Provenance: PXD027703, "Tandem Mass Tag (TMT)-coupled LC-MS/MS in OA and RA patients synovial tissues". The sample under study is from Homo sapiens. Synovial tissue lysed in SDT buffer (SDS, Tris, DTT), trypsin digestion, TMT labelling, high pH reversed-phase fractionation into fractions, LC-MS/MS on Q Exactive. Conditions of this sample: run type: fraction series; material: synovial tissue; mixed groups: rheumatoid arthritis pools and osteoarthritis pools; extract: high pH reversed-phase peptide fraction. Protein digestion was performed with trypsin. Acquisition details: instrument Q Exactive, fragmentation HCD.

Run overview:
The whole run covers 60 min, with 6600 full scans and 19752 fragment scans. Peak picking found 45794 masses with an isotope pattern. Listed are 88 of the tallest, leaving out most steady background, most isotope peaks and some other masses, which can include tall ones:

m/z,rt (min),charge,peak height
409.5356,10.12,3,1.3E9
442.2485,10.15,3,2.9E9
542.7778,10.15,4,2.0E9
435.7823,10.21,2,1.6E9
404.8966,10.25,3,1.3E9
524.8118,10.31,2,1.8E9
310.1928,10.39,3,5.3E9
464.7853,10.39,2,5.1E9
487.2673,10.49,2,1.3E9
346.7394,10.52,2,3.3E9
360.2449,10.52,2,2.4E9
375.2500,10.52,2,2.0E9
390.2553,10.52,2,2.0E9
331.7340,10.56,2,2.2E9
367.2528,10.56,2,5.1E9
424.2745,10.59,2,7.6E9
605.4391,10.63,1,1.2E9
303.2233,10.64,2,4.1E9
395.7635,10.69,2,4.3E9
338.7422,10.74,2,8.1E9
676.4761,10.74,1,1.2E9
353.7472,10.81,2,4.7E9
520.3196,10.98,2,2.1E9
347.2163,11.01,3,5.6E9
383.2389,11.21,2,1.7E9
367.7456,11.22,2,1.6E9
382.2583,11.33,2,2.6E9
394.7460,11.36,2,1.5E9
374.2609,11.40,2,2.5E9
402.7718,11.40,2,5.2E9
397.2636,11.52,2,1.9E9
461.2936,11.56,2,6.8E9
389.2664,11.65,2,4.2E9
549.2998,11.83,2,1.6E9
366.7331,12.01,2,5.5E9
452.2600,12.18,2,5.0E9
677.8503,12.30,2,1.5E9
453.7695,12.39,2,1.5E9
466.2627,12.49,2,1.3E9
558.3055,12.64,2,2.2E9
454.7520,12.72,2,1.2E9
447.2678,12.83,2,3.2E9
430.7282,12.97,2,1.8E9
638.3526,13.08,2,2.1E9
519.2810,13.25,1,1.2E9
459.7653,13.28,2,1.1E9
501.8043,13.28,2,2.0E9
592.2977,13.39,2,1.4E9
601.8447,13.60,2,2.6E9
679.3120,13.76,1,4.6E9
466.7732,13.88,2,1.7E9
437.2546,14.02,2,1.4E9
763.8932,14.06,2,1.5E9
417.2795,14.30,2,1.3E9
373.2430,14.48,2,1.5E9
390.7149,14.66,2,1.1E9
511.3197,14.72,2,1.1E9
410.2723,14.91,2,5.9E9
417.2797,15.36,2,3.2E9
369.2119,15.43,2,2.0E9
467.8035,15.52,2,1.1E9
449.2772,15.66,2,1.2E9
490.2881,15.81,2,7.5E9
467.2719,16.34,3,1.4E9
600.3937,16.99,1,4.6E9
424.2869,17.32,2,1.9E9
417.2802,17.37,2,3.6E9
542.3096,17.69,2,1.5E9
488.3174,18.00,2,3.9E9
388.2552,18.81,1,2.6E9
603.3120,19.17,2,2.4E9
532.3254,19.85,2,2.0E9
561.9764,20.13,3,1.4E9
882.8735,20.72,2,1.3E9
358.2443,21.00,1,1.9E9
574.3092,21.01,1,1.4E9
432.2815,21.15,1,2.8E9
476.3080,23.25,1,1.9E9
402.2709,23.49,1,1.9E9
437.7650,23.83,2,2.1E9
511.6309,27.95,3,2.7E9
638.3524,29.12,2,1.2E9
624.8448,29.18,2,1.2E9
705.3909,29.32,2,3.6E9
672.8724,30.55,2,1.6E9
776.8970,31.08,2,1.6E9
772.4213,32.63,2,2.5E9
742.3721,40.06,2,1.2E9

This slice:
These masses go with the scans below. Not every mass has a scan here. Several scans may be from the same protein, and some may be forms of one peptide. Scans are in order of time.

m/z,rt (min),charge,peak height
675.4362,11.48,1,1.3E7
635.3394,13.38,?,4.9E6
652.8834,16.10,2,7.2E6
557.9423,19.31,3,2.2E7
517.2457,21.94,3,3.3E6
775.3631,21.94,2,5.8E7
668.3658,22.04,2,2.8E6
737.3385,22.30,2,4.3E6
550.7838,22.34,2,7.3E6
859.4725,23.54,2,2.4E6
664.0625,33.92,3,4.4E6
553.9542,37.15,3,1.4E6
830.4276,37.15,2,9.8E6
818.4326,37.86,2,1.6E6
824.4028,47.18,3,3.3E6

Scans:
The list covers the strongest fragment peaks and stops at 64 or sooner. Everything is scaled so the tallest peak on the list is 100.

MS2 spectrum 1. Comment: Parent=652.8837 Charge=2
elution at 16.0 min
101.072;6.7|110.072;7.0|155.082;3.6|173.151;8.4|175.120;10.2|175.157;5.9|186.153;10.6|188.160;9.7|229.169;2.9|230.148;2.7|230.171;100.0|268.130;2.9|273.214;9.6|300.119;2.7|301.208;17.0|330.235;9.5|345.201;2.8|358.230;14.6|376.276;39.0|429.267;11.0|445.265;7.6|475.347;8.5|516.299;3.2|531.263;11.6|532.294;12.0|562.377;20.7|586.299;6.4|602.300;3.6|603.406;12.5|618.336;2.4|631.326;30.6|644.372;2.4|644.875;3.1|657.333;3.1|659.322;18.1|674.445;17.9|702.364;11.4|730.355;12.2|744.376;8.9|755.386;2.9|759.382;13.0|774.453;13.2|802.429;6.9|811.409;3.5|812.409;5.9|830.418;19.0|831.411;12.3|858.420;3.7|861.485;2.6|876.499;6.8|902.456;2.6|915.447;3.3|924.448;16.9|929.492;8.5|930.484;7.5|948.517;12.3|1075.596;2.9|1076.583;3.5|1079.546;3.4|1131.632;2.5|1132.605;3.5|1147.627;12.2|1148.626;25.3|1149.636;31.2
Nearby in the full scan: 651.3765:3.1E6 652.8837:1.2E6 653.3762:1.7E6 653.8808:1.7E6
Rank 1: (tmt)-AQSDAGAVK(tmt)
Confidence: 99%
Also possible: none
From: Cartilage intermediate layer protein 1 (CILP, O75339)
Labelled peaks:
101.072,Imm-Q
230.171,cleaved tag
273.214,a1
301.208,b1
376.276,y1
429.267,b2
475.347,y2
516.299,b3
603.406,y4
631.326,b4
644.372,parent-NH3^2
644.875,parent-NH3^2+i
674.445,y5
702.364,b5
759.382,b6
802.429,a7
812.409,b7-H2O
830.418,b7
876.499,y7
929.492,b8
Probably co-isolated: (tmt)-QSSPDSVK(tmt) (2+), giving b2 445.265, b3 532.294, y3 562.377, b5 744.376, y5 774.453, b6 831.411, y6 861.485, y7 948.517

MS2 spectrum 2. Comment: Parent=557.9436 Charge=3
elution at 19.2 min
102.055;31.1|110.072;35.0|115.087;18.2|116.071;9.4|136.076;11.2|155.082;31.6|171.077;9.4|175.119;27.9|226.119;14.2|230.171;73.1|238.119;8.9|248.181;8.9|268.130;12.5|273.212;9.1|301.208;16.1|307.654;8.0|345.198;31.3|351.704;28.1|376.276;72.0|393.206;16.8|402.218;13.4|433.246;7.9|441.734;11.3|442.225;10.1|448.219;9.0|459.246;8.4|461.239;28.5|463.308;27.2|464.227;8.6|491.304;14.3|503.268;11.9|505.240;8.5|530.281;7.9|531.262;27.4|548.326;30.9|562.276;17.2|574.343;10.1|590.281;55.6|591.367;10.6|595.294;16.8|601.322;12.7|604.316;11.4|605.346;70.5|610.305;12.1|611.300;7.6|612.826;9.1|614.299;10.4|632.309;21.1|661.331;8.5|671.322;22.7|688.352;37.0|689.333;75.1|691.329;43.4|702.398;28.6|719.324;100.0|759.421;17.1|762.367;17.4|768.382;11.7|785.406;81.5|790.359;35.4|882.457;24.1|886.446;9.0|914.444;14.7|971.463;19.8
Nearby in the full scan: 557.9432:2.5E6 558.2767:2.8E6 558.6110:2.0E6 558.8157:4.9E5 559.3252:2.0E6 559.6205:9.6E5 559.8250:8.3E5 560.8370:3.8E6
Rank 1: (tmt)-AC(cam)EEAPPSAAHFR
Confidence: 99%
Also possible: none
From: Cartilage intermediate layer protein 1 (CILP, O75339)
Labelled peaks:
102.055,Imm-E
110.072,Imm-H
175.119,y1
230.171,cleaved tag
273.212,a1
301.208,b1
393.206,y7^2
433.246,a2
441.734,y8^2
459.246,y3
461.239,b2
464.227,internal-PSAAH
530.281,y4
590.281,b3
601.322,y5
671.322,y6-NH3
688.352,y6
691.329,a4
719.324,b4
762.367,a5
768.382,y7-NH3
785.406,y7
790.359,b5
882.457,y8

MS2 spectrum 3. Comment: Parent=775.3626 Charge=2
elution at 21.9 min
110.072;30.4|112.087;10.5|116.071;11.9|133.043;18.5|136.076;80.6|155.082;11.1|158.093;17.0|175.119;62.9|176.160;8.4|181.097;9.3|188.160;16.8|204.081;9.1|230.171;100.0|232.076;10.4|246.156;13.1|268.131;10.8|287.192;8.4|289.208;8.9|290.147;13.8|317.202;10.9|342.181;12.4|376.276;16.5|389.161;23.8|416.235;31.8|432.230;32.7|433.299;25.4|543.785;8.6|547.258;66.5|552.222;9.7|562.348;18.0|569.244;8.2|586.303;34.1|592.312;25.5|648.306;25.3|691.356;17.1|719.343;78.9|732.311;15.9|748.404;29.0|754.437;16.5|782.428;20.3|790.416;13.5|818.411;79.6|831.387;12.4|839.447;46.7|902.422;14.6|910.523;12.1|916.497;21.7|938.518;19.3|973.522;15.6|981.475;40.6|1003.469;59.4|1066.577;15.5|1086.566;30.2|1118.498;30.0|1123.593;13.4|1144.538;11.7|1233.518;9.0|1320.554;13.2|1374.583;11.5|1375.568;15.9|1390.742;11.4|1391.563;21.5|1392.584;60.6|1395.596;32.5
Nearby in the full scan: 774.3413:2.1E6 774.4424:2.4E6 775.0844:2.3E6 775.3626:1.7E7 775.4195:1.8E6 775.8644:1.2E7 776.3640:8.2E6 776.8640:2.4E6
Rank 1: (tmt)-SDDTAVYYC(cam)AR
Confidence: 99%
Also possible: none
From: Immunoglobulin heavy variable 1-2 (IGHV1-2, P23083) (or a close relative)
Labelled peaks:
112.087,Imm-R-NH3
133.043,Imm-C(cam)
136.076,Imm-Y
158.093,y1-NH3
175.119,y1
204.081,internal-C(cam)A-CO
230.171,cleaved tag
232.076,internal-C(cam)A
246.156,y2
289.208,a1
317.202,b1
389.161,y3-NH3
432.230,b2
547.258,b3
552.222,y4-NH3
648.306,b4
719.343,b5
732.311,y5
790.416,a6
818.411,b6
831.387,y6
902.422,y7
981.475,b7
1003.469,y8
1118.498,y9
1144.538,b8
1233.518,y10

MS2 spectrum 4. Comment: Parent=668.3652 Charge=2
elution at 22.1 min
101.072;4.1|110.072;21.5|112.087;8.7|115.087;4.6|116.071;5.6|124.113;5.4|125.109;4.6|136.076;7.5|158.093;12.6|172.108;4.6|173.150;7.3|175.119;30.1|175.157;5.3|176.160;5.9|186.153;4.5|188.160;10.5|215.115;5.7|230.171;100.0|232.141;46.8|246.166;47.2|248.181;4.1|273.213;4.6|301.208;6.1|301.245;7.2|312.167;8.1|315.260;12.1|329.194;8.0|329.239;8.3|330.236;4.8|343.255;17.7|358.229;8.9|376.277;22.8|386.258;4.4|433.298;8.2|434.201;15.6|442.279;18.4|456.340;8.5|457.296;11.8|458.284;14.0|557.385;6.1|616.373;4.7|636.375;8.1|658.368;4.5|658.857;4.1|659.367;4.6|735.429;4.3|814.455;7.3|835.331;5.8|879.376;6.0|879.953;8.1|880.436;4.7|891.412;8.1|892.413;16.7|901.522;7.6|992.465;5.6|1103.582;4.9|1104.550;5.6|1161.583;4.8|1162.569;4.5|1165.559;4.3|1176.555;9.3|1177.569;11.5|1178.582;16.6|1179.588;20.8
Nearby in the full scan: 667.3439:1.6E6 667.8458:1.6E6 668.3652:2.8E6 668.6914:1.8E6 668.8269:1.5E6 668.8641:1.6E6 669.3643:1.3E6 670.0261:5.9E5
Rank 1: (tmt)-LLTQTDSDGR via the M+1 peak
Confidence: 99%
Also possible: none
From: Cartilage intermediate layer protein 1 (CILP, O75339)
Labelled peaks:
101.072,Imm-Q
112.087,Imm-R-NH3
158.093,y1-NH3
175.119,y1
215.115,y2-NH3
230.171,cleaved tag
232.141,y2
315.260,a1
343.255,b1
434.201,y4
456.340,b2
557.385,b3
658.857,parent-H2O^2
879.376,y8
901.522,b6
992.465,y9
1103.582,b8

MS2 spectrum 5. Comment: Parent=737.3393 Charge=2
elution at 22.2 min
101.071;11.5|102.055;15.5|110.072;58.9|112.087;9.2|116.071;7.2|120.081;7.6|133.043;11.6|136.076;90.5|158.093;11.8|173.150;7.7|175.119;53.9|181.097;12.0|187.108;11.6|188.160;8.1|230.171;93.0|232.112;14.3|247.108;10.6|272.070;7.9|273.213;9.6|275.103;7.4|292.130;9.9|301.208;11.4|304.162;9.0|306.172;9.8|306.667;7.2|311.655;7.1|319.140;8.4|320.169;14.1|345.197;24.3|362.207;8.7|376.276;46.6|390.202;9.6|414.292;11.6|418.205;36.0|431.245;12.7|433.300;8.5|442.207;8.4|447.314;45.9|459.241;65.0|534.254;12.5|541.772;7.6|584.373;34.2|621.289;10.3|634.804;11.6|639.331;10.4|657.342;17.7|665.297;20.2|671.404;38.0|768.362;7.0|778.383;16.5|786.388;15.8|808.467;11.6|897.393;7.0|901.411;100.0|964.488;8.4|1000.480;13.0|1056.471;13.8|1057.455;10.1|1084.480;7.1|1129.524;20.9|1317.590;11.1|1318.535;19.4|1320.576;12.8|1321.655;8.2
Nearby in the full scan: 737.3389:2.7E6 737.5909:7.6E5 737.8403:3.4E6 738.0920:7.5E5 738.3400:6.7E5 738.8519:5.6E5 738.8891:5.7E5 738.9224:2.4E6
Rank 1: (tmt)-C(cam)SGMLYDQDR
Confidence: 99%
Also possible: none
From: Cartilage intermediate layer protein 1 (CILP, O75339)
Labelled peaks:
101.071,Imm-Q
112.087,Imm-R-NH3
133.043,Imm-C(cam)
136.076,Imm-Y
158.093,y1-NH3
175.119,y1
230.171,cleaved tag
362.207,a1
390.202,b1
418.205,y3
534.254,b3
665.297,b4
778.383,b5
1056.471,b7
1084.480,y9
Probably co-isolated: (tmt)-DNPTEDVEYQC(cam)VADNC(cam)HSHAK(tmt) (4+), giving y1 376.276, y2 447.314, b2 459.241, y3 584.373, b4 657.342, y4 671.404, b5 786.388, y5 808.467, b6 901.411, b7 1000.480, b8 1129.524

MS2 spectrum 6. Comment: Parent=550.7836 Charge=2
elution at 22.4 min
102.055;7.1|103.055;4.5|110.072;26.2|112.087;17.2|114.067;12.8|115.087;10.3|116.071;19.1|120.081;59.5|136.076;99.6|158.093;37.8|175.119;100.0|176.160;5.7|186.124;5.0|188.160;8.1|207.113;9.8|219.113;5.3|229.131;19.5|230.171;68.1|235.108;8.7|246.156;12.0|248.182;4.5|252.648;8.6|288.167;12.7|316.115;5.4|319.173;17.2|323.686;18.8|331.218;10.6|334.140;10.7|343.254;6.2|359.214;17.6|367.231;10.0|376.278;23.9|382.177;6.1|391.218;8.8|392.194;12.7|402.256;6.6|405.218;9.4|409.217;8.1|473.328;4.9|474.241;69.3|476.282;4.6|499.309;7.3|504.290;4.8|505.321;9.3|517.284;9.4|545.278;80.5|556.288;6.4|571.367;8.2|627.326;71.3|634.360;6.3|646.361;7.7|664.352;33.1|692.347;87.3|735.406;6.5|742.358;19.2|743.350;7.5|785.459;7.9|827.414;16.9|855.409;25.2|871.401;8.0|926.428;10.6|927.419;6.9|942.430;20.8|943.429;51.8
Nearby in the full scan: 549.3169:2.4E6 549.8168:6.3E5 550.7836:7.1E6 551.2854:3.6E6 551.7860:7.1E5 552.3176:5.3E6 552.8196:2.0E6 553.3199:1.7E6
Rank 1: (tmt)-EDAFYAR
Confidence: 99%
Also possible: none
From: Membrane-bound acylglycerophosphatidylinositol O-acyltransferase MBOAT7 (MBOAT7, Q96N66)
Labelled peaks:
102.055,Imm-E
112.087,Imm-R-NH3
120.081,Imm-F
136.076,Imm-Y
158.093,y1-NH3
175.119,y1
207.113,internal-YA-CO
219.113,internal-AF
229.131,y2-NH3
230.171,cleaved tag
235.108,internal-YA
246.156,y2
331.218,a1
334.140,internal-DAF
359.214,b1
382.177,internal-AFY
392.194,y3-NH3
409.217,y3
474.241,b2
517.284,a3
545.278,b3
556.288,y4
627.326,y5
664.352,a4
692.347,b4
742.358,y6
827.414,a5
855.409,b5

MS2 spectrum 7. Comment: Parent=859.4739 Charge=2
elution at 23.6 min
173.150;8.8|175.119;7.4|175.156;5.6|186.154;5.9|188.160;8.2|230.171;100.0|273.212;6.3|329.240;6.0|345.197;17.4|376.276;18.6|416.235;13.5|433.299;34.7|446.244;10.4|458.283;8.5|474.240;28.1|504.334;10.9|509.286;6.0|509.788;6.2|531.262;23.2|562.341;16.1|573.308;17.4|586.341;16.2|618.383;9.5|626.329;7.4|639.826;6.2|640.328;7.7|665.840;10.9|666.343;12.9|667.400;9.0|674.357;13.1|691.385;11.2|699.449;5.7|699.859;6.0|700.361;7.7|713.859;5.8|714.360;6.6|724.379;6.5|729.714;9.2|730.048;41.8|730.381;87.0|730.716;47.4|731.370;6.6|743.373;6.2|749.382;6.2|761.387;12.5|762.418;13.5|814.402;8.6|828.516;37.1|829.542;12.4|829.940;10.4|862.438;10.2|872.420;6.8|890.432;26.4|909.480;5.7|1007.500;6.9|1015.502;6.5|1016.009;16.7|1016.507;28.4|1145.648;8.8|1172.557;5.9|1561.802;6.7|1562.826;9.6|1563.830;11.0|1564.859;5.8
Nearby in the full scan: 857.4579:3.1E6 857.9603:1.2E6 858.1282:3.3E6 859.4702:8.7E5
Rank 1: (tmt)-DEVTSEPLNAGK(tmt)
Confidence: 99%
Also possible: none
From: Cartilage intermediate layer protein 1 (CILP, O75339)
Labelled peaks:
230.171,cleaved tag
345.197,b1
376.276,y1
433.299,y2
446.244,a2
474.240,b2
504.334,y3
573.308,b3
618.383,y4
674.357,b4
743.373,b5-H2O
761.387,b5
828.516,y6
862.438,a6
872.420,b6-H2O
890.432,b6
1145.648,y9

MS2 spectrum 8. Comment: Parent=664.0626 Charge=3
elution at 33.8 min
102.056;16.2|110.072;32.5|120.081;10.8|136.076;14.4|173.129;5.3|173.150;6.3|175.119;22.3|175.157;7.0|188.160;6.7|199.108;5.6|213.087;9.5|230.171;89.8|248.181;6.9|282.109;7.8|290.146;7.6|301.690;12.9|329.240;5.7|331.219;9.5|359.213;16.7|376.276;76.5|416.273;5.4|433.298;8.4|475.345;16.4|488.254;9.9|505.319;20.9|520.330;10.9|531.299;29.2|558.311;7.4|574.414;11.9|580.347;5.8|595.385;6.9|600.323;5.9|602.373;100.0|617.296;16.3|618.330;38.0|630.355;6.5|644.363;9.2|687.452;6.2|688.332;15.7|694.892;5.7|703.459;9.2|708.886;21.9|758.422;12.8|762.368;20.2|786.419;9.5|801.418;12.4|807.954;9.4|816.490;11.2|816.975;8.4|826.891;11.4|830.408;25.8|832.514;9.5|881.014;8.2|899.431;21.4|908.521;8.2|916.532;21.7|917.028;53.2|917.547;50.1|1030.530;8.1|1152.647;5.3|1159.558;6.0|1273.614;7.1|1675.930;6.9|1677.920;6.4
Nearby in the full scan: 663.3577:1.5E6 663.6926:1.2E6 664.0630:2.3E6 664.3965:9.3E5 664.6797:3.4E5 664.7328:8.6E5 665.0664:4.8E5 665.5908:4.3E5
Rank 1: (tmt)-EEEAIK(tmt)EEVVK(tmt)
Confidence: 99%
Also possible: none
From: Cell cycle and apoptosis regulator protein 2 (CCAR2, Q8N163)
Labelled peaks:
102.056,Imm-E
230.171,cleaved tag
331.219,a1
359.213,b1
376.276,y1
475.345,y2
488.254,b2
574.414,y3
595.385,y6^2
617.296,b3
644.363,b7^2
687.452,y8^2
688.332,b4
703.459,y4
708.886,b8^2
758.422,b9^2
801.418,b5
807.954,b10^2
816.490,y10^2
832.514,y5

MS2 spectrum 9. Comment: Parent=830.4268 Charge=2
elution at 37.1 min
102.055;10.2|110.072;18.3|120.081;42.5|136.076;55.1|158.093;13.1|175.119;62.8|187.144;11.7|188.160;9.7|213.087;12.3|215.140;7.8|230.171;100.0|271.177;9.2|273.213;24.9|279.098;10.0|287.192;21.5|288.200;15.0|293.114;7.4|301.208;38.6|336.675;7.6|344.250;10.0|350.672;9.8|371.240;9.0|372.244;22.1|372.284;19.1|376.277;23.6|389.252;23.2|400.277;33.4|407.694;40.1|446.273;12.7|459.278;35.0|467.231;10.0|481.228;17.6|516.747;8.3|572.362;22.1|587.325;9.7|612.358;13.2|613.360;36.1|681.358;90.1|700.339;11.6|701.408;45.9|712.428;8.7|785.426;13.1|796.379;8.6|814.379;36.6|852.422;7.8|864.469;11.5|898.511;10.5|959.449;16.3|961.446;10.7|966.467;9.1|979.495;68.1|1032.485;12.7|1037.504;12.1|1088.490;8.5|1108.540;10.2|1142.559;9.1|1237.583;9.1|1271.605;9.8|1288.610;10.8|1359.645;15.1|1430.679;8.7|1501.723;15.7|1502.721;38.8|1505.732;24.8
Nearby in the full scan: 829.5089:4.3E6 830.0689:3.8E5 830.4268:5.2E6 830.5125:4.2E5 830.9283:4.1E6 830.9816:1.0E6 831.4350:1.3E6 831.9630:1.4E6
Rank 1: (tmt)-AASLEYDYETIR
Confidence: 99%
Also possible: none
From: Membrane-bound acylglycerophosphatidylinositol O-acyltransferase MBOAT7 (MBOAT7, Q96N66)
Labelled peaks:
102.055,Imm-E
136.076,Imm-Y
158.093,y1-NH3
175.119,y1
187.144,internal-TI-CO
215.140,internal-TI
230.171,cleaved tag
271.177,y2-NH3
273.213,a1
279.098,internal-YD
293.114,internal-EY
301.208,b1
344.250,a2
371.240,y3-H2O
372.244,b2
389.252,y3
459.278,b3
572.362,b4
681.358,y5
701.408,b5
796.379,y6
864.469,b6
959.449,y7
979.495,b7
1088.490,y8
1142.559,b8
1271.605,b9
1288.610,y10
1359.645,y11

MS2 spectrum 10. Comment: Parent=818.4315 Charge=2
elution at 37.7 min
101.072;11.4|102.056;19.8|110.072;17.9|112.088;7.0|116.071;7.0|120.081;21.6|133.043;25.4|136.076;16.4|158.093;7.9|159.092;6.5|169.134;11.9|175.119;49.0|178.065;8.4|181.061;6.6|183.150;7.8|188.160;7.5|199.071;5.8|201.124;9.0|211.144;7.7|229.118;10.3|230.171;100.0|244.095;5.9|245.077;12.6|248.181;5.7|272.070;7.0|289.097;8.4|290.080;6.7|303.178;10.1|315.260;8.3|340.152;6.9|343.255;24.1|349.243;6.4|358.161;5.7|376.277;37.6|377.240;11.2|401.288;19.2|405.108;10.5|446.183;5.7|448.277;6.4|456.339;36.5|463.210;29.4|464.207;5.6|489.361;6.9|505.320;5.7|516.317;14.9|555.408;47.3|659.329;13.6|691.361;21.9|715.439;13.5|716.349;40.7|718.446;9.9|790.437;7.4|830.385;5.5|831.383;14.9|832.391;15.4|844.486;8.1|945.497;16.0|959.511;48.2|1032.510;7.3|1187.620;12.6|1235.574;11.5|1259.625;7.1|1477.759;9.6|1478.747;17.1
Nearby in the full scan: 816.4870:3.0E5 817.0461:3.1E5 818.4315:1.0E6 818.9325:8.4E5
Rank 1: (tmt)-FAQDVSQDDLIR
Confidence: 99%
Also possible: none
From: Vacuolar-sorting protein SNF8 (SNF8, Q96H20)
Labelled peaks:
101.072,Imm-Q
112.088,Imm-R-NH3
120.081,Imm-F
158.093,y1-NH3
175.119,y1
230.171,cleaved tag
349.243,a1
377.240,b1
401.288,y3
448.277,b2
516.317,y4
691.361,b4
790.437,b5
945.497,y8
1235.574,b9
1259.625,y11

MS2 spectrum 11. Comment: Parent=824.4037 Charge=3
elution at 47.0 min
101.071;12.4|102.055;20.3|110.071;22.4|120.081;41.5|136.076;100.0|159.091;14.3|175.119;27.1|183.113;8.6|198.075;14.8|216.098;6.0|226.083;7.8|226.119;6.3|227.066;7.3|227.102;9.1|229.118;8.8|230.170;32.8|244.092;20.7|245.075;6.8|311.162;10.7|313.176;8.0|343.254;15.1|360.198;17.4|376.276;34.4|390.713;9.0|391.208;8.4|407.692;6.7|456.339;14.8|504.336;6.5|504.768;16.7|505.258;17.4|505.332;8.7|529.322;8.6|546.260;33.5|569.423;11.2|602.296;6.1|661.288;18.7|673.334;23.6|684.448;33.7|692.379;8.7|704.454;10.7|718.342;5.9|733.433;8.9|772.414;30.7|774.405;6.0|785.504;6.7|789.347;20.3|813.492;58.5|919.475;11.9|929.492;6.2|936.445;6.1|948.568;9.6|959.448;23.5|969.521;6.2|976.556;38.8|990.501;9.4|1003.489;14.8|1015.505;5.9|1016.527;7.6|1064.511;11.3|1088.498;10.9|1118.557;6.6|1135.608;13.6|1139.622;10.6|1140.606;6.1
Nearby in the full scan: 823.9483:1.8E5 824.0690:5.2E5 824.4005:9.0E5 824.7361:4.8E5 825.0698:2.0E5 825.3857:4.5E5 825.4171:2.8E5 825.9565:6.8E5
Rank 1: (tmt)-LLIDEYYNEEGLQN(deam)GEGQR via the M+1 peak
Confidence: 90%
Also possible: none
From: Protein 4.2 (EPB42, P16452)
Labelled peaks:
101.071,Imm-Q
102.055,Imm-E
136.076,Imm-Y
175.119,y1
216.098,internal-NE-CO
226.083,internal-NE-H2O
227.066,internal-DE-H2O
229.118,internal-ID
230.170,cleaved tag
244.092,internal-NE
245.075,internal-DE
343.254,b1
360.198,y3
456.339,b2
546.260,y5
569.423,b3
661.288,y6
684.448,b4
789.347,y7
813.492,b5
959.448,y9
976.556,b6
1088.498,y10
1139.622,b7

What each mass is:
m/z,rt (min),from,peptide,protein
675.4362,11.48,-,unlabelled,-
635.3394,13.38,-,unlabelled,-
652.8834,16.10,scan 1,(tmt)-AQSDAGAVK(tmt),CILP
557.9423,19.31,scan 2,(tmt)-AC(cam)EEAPPSAAHFR,CILP
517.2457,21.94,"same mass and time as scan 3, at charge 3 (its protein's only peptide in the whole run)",(tmt)-SDDTAVYYC(cam)AR,IGHV1-2 (or a close relative) (rests on one peptide)
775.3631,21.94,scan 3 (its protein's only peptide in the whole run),(tmt)-SDDTAVYYC(cam)AR,IGHV1-2 (or a close relative) (rests on one peptide)
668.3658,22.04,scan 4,(tmt)-LLTQTDSDGR via the M+1 peak,CILP
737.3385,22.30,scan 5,(tmt)-C(cam)SGMLYDQDR,CILP
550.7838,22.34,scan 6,(tmt)-EDAFYAR,MBOAT7
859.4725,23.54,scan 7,(tmt)-DEVTSEPLNAGK(tmt),CILP
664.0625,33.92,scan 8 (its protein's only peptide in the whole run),(tmt)-EEEAIK(tmt)EEVVK(tmt),CCAR2 (rests on one peptide)
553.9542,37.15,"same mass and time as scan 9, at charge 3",(tmt)-AASLEYDYETIR,MBOAT7
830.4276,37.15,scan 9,(tmt)-AASLEYDYETIR,MBOAT7
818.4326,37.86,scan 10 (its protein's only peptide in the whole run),(tmt)-FAQDVSQDDLIR,SNF8 (rests on one peptide)
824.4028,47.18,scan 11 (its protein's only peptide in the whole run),(tmt)-LLIDEYYNEEGLQN(deam)GEGQR via the M+1 peak,EPB42 (rests on one peptide)

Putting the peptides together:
- Scans 1, 2, 4, 5 and 7: 5 peptides of Cartilage intermediate layer protein 1 (CILP, O75339). These scans cover residues 252-261, 378-386, 666-677, 901-913 and 1010-1019 of its 1184 residues.
- Scans 6 and 9: 2 peptides of Membrane-bound acylglycerophosphatidylinositol O-acyltransferase MBOAT7 (MBOAT7, Q96N66). These scans cover residues 219-225 and 289-300 of its 472 residues.